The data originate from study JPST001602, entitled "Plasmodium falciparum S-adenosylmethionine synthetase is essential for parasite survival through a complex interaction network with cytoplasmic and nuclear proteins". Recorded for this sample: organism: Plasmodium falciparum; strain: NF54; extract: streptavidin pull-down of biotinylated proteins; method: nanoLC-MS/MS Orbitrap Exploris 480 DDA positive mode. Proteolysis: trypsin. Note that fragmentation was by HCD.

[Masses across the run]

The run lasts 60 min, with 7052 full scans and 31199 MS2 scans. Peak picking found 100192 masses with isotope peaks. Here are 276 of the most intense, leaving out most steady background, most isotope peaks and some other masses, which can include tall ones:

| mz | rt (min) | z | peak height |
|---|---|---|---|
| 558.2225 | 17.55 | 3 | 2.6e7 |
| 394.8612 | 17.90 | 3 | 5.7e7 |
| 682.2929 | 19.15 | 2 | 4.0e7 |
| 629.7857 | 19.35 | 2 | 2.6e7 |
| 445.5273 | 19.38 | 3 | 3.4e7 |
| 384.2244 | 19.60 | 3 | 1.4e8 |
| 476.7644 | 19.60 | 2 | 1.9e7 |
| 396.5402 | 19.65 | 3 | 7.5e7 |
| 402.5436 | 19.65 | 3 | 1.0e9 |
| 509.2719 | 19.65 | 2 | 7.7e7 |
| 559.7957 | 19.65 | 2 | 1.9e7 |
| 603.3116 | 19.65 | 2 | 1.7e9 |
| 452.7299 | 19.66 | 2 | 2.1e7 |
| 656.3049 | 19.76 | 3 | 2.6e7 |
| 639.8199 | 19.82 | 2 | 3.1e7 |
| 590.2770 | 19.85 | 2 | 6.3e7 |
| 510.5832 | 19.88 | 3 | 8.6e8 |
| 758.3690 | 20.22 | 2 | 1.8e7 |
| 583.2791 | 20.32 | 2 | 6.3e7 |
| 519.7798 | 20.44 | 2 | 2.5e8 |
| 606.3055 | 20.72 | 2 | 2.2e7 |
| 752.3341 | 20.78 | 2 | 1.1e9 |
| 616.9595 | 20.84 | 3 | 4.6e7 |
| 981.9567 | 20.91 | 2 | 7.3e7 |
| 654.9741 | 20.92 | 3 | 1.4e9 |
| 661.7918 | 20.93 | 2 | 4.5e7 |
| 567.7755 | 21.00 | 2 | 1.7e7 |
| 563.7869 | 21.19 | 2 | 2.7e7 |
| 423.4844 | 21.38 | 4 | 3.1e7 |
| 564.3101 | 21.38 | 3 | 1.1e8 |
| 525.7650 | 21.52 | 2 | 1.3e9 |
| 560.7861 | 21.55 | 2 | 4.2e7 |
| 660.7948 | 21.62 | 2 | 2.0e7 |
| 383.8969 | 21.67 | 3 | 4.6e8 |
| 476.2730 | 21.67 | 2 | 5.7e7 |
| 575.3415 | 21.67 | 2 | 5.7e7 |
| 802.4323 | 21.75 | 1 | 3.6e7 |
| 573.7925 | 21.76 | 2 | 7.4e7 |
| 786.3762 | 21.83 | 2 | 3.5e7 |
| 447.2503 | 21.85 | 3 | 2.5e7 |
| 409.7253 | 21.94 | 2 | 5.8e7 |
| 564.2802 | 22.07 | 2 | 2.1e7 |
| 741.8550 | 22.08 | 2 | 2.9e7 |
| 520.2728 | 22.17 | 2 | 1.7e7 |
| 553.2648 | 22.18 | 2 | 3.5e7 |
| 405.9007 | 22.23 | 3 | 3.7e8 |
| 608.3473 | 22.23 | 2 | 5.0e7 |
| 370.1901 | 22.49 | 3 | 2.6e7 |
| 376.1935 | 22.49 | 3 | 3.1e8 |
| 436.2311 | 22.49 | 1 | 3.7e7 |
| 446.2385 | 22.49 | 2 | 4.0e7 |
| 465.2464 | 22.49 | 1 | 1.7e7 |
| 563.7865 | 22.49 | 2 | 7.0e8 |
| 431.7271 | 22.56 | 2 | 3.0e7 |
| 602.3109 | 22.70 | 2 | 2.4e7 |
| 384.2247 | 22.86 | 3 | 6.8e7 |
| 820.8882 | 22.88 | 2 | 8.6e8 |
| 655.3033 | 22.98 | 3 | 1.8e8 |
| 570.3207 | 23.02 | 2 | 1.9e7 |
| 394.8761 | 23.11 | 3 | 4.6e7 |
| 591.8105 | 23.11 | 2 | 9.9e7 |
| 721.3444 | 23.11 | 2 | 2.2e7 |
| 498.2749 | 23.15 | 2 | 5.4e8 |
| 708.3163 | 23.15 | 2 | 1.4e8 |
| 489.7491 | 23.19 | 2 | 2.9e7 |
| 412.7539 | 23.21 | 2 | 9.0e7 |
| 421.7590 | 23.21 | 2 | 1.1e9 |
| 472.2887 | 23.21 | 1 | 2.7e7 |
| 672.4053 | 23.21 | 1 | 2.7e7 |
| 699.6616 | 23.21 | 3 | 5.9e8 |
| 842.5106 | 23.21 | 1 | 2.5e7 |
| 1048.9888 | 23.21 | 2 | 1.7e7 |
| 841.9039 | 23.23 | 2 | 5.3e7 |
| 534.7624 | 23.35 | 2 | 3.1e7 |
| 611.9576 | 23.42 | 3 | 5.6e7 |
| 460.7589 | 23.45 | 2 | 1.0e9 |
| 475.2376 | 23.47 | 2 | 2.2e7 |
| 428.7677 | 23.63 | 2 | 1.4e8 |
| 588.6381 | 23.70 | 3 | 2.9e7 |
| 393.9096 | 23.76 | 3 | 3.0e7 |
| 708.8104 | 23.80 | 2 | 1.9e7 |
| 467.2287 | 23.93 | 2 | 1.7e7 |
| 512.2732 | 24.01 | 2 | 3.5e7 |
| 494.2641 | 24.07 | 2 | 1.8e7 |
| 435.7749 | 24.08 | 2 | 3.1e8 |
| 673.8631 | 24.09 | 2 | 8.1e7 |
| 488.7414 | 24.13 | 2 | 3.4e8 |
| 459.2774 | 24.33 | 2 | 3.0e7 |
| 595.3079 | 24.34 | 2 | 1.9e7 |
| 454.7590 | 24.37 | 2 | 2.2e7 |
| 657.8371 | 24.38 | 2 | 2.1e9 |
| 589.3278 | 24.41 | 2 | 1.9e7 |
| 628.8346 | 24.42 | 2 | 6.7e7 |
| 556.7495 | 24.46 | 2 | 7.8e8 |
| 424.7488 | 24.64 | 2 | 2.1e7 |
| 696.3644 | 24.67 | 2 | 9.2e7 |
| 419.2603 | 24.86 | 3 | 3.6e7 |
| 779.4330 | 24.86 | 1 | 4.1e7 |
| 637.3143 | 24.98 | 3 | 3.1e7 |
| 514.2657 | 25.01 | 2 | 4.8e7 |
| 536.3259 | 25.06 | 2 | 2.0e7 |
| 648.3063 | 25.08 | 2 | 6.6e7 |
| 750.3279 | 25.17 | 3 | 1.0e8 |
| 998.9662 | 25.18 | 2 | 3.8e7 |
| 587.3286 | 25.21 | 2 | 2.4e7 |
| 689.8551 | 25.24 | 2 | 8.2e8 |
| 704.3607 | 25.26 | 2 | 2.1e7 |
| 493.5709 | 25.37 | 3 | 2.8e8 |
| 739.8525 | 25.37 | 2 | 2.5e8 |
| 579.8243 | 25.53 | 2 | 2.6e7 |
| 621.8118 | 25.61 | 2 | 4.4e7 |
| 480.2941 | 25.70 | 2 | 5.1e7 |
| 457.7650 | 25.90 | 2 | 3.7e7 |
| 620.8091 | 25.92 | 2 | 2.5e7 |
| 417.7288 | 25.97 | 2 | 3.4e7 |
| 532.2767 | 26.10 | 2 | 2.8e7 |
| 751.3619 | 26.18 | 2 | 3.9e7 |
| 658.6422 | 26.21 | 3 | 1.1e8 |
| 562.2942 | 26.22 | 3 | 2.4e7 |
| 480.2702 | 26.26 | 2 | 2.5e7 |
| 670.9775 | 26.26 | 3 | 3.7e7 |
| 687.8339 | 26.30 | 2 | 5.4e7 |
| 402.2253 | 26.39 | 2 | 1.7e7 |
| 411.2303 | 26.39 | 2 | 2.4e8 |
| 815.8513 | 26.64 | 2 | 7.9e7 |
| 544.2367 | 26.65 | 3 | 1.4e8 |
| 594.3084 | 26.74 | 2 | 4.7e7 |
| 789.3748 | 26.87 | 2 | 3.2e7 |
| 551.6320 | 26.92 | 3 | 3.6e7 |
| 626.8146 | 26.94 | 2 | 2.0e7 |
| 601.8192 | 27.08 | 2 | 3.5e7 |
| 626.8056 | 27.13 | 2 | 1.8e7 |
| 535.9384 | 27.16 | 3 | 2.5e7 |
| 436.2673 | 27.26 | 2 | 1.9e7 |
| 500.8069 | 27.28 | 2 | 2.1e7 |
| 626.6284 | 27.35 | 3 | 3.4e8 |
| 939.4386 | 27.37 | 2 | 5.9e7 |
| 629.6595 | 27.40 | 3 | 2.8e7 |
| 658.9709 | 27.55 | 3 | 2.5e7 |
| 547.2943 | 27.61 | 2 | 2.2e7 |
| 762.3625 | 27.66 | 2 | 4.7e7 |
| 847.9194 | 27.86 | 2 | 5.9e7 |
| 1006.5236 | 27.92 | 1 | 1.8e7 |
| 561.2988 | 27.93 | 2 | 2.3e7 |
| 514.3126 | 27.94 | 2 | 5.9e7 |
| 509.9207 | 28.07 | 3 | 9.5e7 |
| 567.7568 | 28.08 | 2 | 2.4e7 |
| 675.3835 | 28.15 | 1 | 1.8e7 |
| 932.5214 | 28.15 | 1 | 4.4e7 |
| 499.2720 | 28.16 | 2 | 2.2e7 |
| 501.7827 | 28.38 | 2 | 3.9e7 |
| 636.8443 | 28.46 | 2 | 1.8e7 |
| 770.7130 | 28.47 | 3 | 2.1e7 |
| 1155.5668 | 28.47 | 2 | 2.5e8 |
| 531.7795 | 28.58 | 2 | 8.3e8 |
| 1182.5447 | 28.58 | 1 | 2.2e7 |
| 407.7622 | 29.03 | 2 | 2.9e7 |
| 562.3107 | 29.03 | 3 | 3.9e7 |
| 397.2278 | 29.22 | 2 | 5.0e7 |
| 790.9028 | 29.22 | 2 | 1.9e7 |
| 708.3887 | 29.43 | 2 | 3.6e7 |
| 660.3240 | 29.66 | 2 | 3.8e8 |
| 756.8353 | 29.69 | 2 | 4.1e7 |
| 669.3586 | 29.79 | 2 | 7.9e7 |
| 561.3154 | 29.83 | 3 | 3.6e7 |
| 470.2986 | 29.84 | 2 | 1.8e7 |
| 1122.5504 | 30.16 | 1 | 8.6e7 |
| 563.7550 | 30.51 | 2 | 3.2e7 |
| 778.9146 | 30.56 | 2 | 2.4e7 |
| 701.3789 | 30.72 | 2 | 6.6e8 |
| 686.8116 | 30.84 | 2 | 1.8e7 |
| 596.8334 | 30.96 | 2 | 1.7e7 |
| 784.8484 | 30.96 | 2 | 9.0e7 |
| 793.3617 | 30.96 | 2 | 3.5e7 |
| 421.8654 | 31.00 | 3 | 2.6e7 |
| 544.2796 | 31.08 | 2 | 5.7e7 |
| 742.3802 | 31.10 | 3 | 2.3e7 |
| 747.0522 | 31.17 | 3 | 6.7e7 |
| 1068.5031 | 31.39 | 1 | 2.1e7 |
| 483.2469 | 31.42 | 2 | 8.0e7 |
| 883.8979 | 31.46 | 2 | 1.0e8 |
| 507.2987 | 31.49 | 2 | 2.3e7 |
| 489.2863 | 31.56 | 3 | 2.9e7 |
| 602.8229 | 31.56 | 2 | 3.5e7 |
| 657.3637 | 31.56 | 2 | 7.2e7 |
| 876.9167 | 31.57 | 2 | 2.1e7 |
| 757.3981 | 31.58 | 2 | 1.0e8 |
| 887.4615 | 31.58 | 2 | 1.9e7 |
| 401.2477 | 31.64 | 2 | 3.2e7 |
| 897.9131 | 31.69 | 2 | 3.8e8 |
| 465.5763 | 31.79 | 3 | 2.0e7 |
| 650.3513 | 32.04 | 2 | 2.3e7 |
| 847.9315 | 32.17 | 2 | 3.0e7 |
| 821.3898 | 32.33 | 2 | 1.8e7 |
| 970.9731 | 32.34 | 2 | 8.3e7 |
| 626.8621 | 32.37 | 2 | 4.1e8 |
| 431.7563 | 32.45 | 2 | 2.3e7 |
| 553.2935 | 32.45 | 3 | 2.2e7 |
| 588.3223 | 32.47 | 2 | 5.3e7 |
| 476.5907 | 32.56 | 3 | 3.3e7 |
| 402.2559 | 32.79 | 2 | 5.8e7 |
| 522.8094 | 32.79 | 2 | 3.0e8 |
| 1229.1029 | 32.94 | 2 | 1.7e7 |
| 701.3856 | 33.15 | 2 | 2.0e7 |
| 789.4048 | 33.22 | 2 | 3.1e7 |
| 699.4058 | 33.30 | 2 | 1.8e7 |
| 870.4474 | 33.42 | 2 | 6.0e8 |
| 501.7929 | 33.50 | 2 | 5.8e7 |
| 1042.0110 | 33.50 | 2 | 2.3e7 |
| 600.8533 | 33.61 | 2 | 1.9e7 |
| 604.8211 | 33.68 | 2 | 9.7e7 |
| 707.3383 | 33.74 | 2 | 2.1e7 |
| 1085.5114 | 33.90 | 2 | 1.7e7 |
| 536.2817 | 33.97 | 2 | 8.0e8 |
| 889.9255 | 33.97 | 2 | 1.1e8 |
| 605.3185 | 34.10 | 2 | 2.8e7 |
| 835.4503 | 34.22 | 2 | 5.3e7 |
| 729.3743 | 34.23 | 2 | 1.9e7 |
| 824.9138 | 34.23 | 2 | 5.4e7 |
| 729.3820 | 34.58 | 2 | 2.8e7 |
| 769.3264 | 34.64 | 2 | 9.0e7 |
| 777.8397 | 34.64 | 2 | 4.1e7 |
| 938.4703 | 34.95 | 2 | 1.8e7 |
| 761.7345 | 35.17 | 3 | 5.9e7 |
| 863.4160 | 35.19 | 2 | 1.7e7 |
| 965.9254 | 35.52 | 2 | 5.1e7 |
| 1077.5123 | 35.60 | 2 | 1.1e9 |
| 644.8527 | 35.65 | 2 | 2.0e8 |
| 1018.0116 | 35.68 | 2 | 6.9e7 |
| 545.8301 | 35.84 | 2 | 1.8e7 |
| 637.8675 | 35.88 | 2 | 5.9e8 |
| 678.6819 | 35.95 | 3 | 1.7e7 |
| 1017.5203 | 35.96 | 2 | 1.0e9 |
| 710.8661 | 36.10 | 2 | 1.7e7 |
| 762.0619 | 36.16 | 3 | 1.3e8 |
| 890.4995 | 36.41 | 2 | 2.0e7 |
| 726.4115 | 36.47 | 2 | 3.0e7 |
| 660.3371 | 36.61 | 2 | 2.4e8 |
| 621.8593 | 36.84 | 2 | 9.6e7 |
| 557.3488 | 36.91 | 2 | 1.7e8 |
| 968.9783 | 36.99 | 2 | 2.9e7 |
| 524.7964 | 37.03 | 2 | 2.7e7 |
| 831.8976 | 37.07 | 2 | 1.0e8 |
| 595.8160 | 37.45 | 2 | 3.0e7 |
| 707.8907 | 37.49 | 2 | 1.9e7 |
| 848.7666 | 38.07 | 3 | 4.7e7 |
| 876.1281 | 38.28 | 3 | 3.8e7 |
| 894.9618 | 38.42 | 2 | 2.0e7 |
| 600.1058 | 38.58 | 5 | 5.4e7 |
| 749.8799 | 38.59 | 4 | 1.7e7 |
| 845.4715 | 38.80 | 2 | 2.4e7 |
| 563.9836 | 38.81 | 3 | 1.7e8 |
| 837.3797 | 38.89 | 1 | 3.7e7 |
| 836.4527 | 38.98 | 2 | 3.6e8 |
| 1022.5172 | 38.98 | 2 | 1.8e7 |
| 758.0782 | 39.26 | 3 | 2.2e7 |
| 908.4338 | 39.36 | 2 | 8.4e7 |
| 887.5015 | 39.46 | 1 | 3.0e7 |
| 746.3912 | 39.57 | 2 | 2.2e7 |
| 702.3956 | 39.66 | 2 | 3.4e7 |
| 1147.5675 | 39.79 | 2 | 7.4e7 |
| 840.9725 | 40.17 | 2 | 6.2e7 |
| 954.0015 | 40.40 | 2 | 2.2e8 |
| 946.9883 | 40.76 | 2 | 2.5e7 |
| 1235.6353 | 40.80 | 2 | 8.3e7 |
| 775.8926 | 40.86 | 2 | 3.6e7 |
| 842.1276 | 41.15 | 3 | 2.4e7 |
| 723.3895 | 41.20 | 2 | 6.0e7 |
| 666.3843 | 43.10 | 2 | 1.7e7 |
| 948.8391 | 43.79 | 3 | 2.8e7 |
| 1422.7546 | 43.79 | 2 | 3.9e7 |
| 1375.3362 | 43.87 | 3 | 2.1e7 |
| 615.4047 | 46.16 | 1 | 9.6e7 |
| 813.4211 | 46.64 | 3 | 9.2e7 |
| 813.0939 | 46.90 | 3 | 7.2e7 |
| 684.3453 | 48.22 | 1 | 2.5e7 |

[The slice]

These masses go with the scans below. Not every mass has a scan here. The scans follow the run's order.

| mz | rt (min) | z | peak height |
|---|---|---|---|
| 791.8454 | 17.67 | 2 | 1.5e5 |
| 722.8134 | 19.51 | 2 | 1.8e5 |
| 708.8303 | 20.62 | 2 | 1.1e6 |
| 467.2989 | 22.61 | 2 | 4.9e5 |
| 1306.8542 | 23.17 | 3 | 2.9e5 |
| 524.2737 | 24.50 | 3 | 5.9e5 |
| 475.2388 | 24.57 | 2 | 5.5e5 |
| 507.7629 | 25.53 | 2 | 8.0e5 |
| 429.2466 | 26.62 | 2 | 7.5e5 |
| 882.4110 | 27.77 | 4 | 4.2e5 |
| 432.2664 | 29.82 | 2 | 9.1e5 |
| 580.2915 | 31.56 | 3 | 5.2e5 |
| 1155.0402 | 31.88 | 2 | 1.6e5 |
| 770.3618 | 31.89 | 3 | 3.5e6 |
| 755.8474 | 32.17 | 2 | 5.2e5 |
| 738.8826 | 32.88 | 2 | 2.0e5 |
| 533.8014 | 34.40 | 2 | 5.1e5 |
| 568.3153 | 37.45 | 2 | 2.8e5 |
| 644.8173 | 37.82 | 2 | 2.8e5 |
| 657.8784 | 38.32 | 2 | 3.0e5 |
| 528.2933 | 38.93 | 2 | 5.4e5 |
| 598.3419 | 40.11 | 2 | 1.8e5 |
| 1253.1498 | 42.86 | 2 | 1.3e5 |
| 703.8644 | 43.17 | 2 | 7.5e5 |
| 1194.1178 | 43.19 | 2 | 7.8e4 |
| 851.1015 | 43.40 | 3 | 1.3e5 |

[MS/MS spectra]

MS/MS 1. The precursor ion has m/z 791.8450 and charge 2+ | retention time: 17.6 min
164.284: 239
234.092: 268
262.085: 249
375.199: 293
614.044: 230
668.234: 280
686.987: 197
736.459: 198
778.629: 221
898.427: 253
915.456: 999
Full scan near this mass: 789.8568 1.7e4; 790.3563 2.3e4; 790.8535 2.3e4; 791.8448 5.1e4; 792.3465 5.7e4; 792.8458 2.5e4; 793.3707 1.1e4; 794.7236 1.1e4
Best match: C(cam)TENYPDTNINNK
Confidence: fairly high
Peak assignments: a2 234.09; b2 262.09; y3 375.20; b5 668.23; y8-NH3 898.43; y8 915.46

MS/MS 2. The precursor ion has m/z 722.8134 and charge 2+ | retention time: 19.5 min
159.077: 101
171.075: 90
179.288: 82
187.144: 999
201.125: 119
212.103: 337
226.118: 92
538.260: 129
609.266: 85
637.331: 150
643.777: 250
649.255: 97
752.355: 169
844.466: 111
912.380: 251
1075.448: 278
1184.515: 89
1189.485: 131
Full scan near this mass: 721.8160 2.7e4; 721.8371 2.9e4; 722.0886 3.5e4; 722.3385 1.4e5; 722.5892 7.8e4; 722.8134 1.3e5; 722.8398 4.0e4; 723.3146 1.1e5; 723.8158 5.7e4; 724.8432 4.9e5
Best match: SAPNYC(cam)DVYNNK
Confidence: high
Peak assignments: b2 159.08; int(PN) 212.10; y4 538.26; y5 637.33; y10++ 643.78; y6 752.36; y7 912.38; y8 1075.45; y9 1189.49

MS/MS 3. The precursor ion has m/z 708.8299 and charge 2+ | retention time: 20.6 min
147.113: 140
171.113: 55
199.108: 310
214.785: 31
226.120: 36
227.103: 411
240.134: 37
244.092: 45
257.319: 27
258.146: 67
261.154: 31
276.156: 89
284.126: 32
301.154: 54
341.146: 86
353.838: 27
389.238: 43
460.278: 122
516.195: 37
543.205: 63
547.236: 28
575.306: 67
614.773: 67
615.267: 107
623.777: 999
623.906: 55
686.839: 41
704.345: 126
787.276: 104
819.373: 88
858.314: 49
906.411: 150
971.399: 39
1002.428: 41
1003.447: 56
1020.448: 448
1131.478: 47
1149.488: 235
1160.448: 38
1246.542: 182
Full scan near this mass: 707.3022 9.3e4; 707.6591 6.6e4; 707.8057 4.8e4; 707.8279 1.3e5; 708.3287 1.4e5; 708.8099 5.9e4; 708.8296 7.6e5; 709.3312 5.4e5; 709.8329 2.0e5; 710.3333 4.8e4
Best match: GLPENSDEDALEK
Confidence: high
Peak assignments: y1 147.11; b2 171.11; int(PE-CO) 199.11; int(PE) 227.10; int(EN) 244.09; y2-H2O 258.15; y2 276.16; int(PEN) 341.15; y3 389.24; y4 460.28; int(PENSD) 543.21; y5 575.31; y11-H2O++ 614.77; y11-NH3++ 615.27; y11++ 623.78; y6 704.35; y7 819.37; y8 906.41; y9-H2O 1002.43; y9 1020.45; y10-H2O 1131.48; y10 1149.49; y11 1246.54

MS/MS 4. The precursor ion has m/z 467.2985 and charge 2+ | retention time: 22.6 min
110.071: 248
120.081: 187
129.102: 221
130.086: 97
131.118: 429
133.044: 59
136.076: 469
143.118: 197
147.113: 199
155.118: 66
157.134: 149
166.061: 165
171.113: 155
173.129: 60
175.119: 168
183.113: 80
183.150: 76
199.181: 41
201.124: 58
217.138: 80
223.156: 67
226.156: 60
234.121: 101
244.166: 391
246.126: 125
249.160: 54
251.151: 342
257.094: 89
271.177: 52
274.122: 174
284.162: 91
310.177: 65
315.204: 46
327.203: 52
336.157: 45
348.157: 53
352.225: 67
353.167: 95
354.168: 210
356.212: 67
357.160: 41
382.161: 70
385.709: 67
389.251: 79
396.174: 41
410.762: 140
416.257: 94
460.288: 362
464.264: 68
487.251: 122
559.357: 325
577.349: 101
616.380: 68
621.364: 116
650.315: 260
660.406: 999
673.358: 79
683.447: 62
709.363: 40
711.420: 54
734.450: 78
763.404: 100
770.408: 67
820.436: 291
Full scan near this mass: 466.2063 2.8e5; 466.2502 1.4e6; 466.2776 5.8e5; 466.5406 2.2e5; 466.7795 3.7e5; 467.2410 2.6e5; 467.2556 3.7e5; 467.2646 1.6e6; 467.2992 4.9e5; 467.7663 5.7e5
Best match: IHNVLLPK
Confidence: high
Peak assignments: imm. H 110.07; y1-H2O 129.10; y1-NH3 130.09; y1 147.11; a2 223.16; y2-H2O 226.16; y2 244.17; b2 251.15; b4 464.26; b5 577.35; y6 683.45

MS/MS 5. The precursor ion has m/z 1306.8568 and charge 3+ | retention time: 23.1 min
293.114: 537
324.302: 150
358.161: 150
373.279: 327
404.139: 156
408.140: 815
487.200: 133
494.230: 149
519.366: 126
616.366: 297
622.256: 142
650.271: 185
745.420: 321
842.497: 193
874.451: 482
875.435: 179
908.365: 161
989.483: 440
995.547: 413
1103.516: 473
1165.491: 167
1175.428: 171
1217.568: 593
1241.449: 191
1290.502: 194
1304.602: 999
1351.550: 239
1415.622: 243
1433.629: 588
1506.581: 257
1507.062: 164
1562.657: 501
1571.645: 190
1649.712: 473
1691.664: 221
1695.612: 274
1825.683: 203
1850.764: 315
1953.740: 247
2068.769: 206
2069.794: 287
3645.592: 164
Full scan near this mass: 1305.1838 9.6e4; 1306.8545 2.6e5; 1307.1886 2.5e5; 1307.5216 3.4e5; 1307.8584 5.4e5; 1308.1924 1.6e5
Best match: YEDLEEEKEGENDDEEDSNSEESNNDEENELIK
Confidence: high
Peak assignments: b2 293.11; int(EDL) 358.16; y3 373.28; int(DSNS) 404.14; b3 408.14; y5 616.37; b5 650.27; y6 745.42; y7 874.45; b7 908.37; y8 989.48; y9 1103.52; b9 1165.49; y10 1217.57; y11 1304.60; b11 1351.55; y12-H2O 1415.62; y12 1433.63; y13 1562.66; y14 1649.71; y16 1850.76; b16 1953.74; b17 2068.77

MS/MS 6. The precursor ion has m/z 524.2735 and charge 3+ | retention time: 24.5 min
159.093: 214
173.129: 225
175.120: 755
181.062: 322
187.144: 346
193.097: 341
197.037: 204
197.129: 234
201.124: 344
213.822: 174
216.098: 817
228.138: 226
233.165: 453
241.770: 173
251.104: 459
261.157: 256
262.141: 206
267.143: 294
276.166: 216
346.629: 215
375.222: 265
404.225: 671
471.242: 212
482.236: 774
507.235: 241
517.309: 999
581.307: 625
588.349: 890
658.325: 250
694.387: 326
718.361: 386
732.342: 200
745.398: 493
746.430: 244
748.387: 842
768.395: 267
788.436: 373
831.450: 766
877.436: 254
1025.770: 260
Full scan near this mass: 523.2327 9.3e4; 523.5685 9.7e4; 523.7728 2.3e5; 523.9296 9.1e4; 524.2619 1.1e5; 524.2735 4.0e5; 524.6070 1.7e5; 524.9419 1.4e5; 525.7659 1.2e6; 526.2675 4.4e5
Best match: SASHVVLEC(cam)ALQTR
Confidence: high
Peak assignments: y1 175.12; y2 276.17; y3 404.23; b5 482.24; y4 517.31; b6 581.31; y5 588.35; b7 694.39; y6 748.39; y7 877.44

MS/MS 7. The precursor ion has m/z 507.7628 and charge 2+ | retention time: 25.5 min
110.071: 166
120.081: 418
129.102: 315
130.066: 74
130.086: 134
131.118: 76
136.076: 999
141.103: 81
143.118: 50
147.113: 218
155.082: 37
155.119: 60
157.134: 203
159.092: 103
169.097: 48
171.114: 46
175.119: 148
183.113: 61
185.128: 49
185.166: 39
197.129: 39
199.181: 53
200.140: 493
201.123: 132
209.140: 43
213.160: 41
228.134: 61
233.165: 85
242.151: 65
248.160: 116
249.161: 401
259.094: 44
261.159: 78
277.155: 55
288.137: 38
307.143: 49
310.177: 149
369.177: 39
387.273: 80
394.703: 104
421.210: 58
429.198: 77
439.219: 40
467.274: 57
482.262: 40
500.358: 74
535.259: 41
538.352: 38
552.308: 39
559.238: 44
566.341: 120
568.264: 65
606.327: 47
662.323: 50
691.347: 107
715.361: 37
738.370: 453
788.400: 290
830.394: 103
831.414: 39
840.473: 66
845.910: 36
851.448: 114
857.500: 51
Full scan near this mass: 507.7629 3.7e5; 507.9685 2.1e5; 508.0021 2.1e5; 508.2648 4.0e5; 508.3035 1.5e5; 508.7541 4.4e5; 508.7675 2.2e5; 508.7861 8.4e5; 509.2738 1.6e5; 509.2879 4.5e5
Best match: YLGIEEYK
Confidence: high
Peak assignments: y1-H2O 129.10; y1-NH3 130.09; imm. Y 136.08; y1 147.11; a2 249.16; b2 277.16; y2 310.18; y3-H2O 421.21; int(GIEE) 429.20; y3 439.22; y4 568.26; y6 738.37; y7 851.45

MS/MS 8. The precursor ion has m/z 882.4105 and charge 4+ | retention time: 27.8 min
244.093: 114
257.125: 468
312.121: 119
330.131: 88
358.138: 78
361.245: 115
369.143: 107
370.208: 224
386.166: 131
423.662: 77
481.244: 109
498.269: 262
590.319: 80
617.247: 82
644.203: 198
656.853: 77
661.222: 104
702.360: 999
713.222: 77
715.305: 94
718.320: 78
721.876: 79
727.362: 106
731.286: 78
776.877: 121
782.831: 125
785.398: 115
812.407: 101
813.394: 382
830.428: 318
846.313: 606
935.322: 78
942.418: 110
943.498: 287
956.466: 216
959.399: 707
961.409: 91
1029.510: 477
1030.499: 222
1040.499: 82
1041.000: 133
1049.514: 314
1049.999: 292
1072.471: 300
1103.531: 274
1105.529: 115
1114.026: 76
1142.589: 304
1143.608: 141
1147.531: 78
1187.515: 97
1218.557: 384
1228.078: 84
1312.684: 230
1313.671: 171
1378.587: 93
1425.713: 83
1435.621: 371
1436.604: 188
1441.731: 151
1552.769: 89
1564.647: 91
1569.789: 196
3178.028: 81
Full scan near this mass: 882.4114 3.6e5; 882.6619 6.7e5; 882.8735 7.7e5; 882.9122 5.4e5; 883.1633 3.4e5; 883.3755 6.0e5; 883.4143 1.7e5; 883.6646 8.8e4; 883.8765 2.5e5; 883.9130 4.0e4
Best match: KDDEENDLINNEGEDNIQEGIISSQHNDTIK
Confidence: high
Peak assignments: int(EN) 244.09; int(NNE) 358.14; y3 361.25; b7++ 423.66; y13+++ 481.24; y5 590.32; b5 617.25; y12++ 656.85; b12++ 715.31; y6 727.36; b6 731.29; y14-NH3++ 776.88; y14++ 785.40; b7 846.31; y17++ 956.47; b8 959.40; y9 1029.51; y19-H2O++ 1040.50; y19-NH3++ 1041.00; y19++ 1049.51; b9 1072.47; y20-NH3++ 1105.53; y20++ 1114.03; y10 1142.59; y22++ 1228.08; y12 1312.68; y13 1441.73; y14-NH3 1552.77; y14 1569.79

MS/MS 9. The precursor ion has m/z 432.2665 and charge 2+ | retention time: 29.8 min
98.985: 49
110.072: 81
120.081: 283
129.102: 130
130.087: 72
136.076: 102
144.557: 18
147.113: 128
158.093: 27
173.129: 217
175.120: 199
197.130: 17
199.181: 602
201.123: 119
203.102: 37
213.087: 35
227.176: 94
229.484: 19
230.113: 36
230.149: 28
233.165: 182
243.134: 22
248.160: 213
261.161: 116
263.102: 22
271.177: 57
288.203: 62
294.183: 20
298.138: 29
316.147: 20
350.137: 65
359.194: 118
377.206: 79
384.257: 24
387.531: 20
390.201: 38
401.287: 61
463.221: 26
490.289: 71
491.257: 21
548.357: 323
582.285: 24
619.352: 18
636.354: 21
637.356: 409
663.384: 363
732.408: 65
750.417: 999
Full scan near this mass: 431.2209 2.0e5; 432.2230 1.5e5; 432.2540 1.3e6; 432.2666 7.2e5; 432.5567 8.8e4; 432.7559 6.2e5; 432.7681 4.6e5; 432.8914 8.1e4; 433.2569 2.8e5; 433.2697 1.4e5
Best match: LIFIETK
Confidence: high
Peak assignments: imm. F 120.08; y1-H2O 129.10; y1-NH3 130.09; y1 147.11; a2 199.18; b2 227.18; y2-H2O 230.15; y2 248.16; y3-H2O 359.19; y3 377.21; int(FIE) 390.20; y4 490.29; y5-H2O 619.35; y5 637.36

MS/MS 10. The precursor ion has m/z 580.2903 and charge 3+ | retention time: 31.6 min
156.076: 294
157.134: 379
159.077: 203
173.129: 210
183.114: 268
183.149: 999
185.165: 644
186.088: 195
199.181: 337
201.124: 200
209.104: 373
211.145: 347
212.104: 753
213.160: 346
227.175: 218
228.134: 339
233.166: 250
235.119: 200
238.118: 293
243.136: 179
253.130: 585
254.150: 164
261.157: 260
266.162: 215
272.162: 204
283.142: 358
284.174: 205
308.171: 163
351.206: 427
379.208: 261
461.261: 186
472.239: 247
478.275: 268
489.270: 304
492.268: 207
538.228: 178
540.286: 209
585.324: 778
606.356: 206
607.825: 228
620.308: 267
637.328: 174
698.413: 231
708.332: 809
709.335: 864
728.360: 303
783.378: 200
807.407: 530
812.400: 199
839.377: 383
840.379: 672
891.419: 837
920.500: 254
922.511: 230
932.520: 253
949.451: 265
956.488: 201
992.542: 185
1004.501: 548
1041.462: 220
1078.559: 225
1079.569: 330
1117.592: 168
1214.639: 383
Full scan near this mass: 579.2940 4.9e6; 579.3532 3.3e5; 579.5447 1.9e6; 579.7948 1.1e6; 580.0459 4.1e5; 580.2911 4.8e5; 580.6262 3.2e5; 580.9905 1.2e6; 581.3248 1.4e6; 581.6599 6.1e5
Best match: KEDVIIEEYMDINK
Confidence: fairly high
Peak assignments: y2 261.16; b4 472.24; y4 489.27; b5 585.32; y5 620.31; b6 698.41; y6 783.38; b8 956.49; y8 1041.46

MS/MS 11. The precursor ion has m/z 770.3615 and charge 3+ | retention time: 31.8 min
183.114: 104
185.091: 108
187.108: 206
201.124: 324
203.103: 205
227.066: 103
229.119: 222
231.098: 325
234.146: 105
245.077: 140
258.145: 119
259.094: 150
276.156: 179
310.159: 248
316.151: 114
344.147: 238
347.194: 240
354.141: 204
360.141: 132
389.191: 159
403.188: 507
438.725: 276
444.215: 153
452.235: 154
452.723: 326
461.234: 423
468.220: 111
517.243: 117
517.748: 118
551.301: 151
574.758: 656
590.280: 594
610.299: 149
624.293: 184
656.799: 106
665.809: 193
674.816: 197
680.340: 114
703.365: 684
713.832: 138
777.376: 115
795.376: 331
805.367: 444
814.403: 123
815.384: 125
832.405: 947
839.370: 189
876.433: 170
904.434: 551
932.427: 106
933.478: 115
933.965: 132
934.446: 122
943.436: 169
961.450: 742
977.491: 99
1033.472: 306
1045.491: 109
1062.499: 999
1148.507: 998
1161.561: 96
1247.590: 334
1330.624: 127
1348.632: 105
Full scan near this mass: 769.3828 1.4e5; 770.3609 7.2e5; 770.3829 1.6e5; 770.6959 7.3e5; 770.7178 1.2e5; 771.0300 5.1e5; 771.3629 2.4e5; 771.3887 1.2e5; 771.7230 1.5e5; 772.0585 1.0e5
Best match: TDHPK(bio)VEDVTEELENAEK
Confidence: fairly high
Peak assignments: int(VT-H2O) 183.11; int(VT) 201.12; int(TE-CO) 203.10; int(ED-H2O) 227.07; int(VE) 229.12; int(TE) 231.10; int(ED) 245.08; y2-H2O 258.15; int(EE) 259.09; y2 276.16; int(DVT) 316.15; int(VED) 344.15; y3 347.19; b3 354.14; int(TEE) 360.14; b5++ 403.19; y4-NH3 444.22; int(PK(bio)) 452.24; b6++ 452.72; y4 461.23; b7++ 517.24; b7++ M+1 517.75; int(PK(bio)V) 551.30; b8++ 574.76; y5 590.28; b9++ 624.29; b10-H2O++ 665.81; b10++ 674.82; y6 703.37; a5 777.38; int(PK(bio)VED) 795.38; b5 805.37; y7-H2O 814.40; y7-NH3 815.38; y7 832.41; b6 904.43; y8-H2O 943.44; y8 961.45; b7 1033.47; y9 1062.50; b8 1148.51; y10 1161.56; b10-H2O 1330.62; b10 1348.63

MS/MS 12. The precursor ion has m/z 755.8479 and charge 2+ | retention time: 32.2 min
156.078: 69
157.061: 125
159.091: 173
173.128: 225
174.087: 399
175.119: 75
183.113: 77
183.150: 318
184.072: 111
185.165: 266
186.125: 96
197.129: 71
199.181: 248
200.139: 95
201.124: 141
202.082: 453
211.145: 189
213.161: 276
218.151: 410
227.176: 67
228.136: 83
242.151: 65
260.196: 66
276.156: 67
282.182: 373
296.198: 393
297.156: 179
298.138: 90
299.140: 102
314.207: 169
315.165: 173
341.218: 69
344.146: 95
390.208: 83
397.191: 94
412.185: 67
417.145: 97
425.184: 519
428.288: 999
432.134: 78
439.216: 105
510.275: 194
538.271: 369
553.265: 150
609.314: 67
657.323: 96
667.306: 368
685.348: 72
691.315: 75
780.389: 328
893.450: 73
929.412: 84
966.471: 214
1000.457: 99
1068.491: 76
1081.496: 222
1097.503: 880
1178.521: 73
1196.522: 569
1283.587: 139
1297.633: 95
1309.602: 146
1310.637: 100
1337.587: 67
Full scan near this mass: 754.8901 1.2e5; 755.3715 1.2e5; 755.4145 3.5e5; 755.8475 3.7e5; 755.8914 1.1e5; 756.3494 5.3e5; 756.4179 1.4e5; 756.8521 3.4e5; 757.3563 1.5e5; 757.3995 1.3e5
Best match: NSIDDWLNNYEK
Confidence: high
Peak assignments: imm. W 159.09; a2 174.09; b2-H2O 184.07; b2 202.08; y2 276.16; b3-H2O 297.16; b3-NH3 298.14; b3 315.17; int(IDD) 344.15; b4-H2O 412.19; y3 439.22; y4 553.27; y5 667.31; y6 780.39; y7 966.47; y8 1081.50; y9-H2O 1178.52; y9 1196.52; y10 1309.60

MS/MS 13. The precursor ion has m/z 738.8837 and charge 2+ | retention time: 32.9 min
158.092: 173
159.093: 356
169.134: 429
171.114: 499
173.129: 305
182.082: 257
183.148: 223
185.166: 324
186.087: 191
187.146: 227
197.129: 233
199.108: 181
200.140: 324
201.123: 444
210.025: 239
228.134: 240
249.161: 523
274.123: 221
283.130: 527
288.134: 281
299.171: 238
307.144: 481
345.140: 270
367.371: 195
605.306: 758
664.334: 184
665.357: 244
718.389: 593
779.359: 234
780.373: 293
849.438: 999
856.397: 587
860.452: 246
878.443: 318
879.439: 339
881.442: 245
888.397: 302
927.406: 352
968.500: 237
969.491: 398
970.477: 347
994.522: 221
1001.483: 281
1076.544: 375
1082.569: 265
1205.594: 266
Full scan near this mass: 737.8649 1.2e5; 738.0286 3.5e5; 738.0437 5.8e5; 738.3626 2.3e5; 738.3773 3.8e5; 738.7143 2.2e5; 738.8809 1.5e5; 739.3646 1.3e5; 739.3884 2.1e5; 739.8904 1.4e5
Best match: GITENIMLGQLC(cam)K
Confidence: high
Peak assignments: b2 171.11; int(LGQ) 299.17; y2 307.14; int(TEN) 345.14; y5 605.31; y6 718.39; y7 849.44; y9 1076.54; y10 1205.59

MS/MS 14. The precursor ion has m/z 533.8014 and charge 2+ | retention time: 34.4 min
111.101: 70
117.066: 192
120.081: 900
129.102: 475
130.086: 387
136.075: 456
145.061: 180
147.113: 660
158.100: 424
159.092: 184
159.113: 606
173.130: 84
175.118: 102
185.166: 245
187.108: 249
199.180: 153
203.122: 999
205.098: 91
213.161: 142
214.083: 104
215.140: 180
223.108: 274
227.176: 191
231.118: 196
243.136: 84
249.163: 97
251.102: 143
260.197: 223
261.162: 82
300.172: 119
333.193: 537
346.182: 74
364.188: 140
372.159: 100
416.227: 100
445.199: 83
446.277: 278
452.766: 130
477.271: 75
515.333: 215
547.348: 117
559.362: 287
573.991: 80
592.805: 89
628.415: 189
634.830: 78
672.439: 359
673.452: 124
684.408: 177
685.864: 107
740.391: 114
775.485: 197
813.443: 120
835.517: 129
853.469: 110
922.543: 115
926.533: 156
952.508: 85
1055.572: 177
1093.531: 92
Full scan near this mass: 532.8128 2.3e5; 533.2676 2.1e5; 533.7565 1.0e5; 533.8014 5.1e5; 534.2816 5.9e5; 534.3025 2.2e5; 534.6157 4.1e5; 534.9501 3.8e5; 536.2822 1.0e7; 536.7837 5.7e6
Best match: GSSYLIIWK
Confidence: high
Peak assignments: a2 117.07; y1-H2O 129.10; y1-NH3 130.09; imm. Y 136.08; b2 145.06; y1 147.11; imm. W 159.09; b3-H2O 214.08; y2 333.19; int(SYL) 364.19; y3 446.28; y7-H2O++ 452.77; int(SYLI) 477.27; y4 559.36; y6 835.52; y7 922.54

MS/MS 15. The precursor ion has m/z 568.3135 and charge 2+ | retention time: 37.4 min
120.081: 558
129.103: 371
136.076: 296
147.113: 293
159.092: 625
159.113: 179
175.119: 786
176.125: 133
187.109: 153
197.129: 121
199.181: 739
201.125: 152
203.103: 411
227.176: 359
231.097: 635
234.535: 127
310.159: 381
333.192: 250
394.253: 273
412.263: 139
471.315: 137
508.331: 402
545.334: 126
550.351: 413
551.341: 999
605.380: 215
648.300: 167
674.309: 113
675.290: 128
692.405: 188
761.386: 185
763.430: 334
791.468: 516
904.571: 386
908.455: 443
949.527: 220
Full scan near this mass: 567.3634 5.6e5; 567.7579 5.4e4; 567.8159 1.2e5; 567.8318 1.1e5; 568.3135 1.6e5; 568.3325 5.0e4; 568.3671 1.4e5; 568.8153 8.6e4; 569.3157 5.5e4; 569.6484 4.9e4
Best match: VSWAFGLIDK
Confidence: high
Peak assignments: imm. F 120.08; y1-H2O 129.10; y1 147.11; imm. W 159.09; a2 159.11; b2 187.11; y5 545.33; y6 692.41; b7 761.39; y7 763.43; y8 949.53

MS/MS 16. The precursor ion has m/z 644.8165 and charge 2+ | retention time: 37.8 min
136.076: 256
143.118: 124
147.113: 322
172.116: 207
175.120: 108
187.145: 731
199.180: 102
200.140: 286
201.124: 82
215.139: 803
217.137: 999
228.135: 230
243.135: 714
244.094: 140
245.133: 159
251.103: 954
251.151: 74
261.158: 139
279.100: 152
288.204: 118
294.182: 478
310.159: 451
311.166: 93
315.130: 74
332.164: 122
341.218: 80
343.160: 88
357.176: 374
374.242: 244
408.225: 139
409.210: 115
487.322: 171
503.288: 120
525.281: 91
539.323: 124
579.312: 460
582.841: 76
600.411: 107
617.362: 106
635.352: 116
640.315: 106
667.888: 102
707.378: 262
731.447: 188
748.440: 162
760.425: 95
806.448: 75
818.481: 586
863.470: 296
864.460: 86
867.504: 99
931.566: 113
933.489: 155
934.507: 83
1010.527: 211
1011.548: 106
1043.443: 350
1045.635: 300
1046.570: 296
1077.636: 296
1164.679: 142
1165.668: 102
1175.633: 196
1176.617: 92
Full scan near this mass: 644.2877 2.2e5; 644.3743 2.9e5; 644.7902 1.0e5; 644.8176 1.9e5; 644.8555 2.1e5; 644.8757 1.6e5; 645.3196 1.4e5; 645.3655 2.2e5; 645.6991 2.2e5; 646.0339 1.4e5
Best match: DYFDINLNFK
Confidence: high
Peak assignments: imm. Y 136.08; y1 147.11; a2 251.10; b2 279.10; y2 294.18; int(INL) 341.22; int(DIN) 343.16; y3 408.23; y5 635.35; y6 748.44; y7 863.47; y8 1010.53

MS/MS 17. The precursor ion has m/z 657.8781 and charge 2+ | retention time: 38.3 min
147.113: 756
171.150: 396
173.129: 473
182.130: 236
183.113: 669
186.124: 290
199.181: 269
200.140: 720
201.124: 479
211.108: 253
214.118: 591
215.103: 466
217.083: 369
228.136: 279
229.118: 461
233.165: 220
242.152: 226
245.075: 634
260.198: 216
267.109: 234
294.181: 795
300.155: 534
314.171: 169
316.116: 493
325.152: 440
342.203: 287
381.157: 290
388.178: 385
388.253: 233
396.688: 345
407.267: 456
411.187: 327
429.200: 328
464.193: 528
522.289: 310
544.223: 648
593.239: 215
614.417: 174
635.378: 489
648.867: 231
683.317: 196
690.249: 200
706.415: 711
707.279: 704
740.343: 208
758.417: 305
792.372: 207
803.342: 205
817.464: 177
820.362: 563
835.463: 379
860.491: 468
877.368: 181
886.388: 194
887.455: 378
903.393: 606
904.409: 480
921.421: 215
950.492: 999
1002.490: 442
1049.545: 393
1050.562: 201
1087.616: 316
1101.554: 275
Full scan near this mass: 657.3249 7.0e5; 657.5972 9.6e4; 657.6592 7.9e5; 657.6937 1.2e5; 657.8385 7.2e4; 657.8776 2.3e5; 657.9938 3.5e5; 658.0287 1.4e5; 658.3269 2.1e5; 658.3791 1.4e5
Best match: QVNIDMIIQLK
Confidence: high
Peak assignments: y1 147.11; a2 200.14; b2-NH3 211.11; b2 228.14; y2 260.20; b3-NH3 325.15; y3 388.25; y5 614.42; precursor-H2O++ 648.87; b6-H2O 683.32; y7 860.49; y9 1087.62
Probably co-isolated: YYHENLTVDEALDIFK, charge 3, m/z 657.33; its peaks: y2 294.18; y3 407.27; b3 464.19; y4 522.29; b4 593.24; y5 635.38; y6 706.42; b5 707.28; b6 820.36; y9 1049.55

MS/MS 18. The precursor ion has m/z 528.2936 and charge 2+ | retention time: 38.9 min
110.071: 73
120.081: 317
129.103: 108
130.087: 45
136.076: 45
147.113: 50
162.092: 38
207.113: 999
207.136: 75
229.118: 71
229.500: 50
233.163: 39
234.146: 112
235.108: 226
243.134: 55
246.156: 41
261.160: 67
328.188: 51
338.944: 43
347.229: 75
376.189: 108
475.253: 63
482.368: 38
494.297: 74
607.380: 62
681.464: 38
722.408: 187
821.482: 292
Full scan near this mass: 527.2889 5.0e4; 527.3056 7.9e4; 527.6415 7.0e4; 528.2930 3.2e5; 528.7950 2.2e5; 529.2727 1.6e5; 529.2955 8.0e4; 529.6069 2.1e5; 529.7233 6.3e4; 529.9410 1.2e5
Best match: SFVDIFLSK
Confidence: high
Peak assignments: imm. F 120.08; y1-H2O 129.10; y1-NH3 130.09; y1 147.11; a2 207.11; int(DI) 229.12; int(IF-CO) 233.16; y2 234.15; b2 235.11; int(IF) 261.16; int(VDI) 328.19; y3 347.23; int(DIF) 376.19; int(FVDI) 475.25; y4 494.30; y5 607.38; y6 722.41; y7 821.48

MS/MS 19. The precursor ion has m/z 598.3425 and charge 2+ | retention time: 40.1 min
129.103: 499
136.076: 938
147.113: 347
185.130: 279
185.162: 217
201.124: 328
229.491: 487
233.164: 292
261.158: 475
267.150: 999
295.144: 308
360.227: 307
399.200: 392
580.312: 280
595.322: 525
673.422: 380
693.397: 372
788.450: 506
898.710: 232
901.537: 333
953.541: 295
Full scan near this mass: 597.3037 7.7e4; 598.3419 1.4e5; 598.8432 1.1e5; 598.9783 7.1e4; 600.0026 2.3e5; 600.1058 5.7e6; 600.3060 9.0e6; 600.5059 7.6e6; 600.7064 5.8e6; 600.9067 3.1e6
Best match: FFLDSILVNK
Confidence: high
Peak assignments: y1-H2O 129.10; y1 147.11; int(SI) 201.12; y2 261.16; a2 267.15; b2 295.14; y3 360.23; y6 673.42; y7 788.45; y8 901.54

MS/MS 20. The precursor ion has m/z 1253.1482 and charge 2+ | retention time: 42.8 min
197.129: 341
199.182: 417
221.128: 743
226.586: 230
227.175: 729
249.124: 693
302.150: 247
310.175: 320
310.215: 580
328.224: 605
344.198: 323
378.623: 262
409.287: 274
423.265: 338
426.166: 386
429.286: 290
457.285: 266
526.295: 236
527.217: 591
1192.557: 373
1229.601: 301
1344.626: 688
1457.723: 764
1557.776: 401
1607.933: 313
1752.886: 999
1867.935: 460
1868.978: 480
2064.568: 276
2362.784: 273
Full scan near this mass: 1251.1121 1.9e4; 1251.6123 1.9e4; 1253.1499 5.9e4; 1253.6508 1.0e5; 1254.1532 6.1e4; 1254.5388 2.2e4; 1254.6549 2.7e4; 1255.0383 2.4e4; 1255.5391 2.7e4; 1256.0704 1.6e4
Best match: ILTFYDPVVIDYDEQATVIYK
Confidence: fairly high
Peak assignments: int(PV) 197.13; a2 199.18; int(TF-CO) 221.13; b2 227.18; int(TF) 249.12; y2 310.18; b3-H2O 310.22; b3 328.22; y3 423.27; int(FYD) 426.17; b4-H2O 457.29; int(TFYD) 527.22; y10 1229.60; y11 1344.63; y12 1457.72; y15 1752.89; y16 1867.94

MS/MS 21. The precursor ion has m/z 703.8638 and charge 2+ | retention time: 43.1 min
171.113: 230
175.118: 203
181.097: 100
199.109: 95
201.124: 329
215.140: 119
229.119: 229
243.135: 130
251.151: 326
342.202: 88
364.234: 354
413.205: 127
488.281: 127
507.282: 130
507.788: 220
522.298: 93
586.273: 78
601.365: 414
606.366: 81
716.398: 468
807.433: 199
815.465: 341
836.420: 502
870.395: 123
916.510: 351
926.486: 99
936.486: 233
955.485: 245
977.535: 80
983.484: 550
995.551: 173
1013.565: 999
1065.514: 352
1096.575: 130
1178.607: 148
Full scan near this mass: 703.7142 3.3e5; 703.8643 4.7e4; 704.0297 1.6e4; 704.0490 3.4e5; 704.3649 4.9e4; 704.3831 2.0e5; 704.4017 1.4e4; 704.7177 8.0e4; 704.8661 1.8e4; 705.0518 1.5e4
Best match: DIIEEGLDFLSR
Confidence: high
Peak assignments: y1 175.12; a2 201.12; b2 229.12; b3 342.20; y4 522.30; y7 807.43; y8 936.49; y9 1065.51; y10 1178.61
Probably co-isolated: IHLLEDDFLPTVDLIAER, charge 3, m/z 703.72; its peaks: b2 251.15; b3 364.23; y4 488.28; y5 601.37; y7 815.47; y8 916.51; b8 983.48; y9 1013.57

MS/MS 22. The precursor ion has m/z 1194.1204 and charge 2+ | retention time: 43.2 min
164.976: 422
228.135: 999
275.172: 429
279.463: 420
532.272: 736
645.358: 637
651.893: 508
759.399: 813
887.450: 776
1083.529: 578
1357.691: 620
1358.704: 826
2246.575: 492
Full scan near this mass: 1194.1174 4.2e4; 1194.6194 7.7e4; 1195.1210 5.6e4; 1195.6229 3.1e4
Best match: INIGGNFSNIDELIQNIQEQK
Confidence: fairly high
Peak assignments: b2 228.14; y2 275.17; y4 532.27; y5 645.36; y6 759.40; y7 887.45; y11 1357.69; y11 M+1 1358.70

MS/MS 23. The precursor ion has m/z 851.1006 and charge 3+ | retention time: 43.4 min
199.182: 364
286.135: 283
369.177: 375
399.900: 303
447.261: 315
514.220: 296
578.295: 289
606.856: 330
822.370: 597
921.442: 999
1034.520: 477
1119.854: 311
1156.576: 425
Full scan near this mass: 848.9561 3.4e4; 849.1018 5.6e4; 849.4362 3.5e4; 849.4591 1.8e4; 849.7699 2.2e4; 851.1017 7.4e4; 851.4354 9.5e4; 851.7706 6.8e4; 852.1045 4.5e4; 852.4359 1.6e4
Best match: AVDTILENHYFTLIVEDMQTAK
Confidence: fairly high
Peak assignments: b3 286.14; b4-H2O 369.18; y4 447.26; y5 578.30; y7 822.37; y8 921.44; y9 1034.52; b10 1156.58

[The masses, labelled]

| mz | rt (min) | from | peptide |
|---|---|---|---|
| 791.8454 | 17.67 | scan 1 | C(cam)TENYPDTNINNK |
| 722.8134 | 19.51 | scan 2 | SAPNYC(cam)DVYNNK |
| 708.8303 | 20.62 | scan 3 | GLPENSDEDALEK |
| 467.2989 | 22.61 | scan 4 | IHNVLLPK |
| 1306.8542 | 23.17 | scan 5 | YEDLEEEKEGENDDEEDSNSEESNNDEENELIK |
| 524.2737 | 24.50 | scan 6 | SASHVVLEC(cam)ALQTR |
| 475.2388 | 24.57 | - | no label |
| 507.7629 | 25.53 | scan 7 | YLGIEEYK |
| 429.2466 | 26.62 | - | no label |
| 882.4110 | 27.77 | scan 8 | KDDEENDLINNEGEDNIQEGIISSQHNDTIK |
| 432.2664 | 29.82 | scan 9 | LIFIETK |
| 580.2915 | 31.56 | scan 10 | KEDVIIEEYMDINK |
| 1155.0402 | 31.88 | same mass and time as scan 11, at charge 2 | TDHPK(bio)VEDVTEELENAEK |
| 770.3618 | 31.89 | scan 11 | TDHPK(bio)VEDVTEELENAEK |
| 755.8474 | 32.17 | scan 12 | NSIDDWLNNYEK |
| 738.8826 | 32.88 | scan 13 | GITENIMLGQLC(cam)K |
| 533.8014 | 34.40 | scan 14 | GSSYLIIWK |
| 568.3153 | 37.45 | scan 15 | VSWAFGLIDK |
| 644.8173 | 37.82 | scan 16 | DYFDINLNFK |
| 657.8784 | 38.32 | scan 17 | QVNIDMIIQLK |
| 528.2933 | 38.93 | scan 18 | SFVDIFLSK |
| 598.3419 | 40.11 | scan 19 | FFLDSILVNK |
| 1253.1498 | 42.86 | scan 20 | ILTFYDPVVIDYDEQATVIYK |
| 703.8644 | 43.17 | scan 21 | DIIEEGLDFLSR |
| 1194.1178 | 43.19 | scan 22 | INIGGNFSNIDELIQNIQEQK |
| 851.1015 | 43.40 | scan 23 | AVDTILENHYFTLIVEDMQTAK |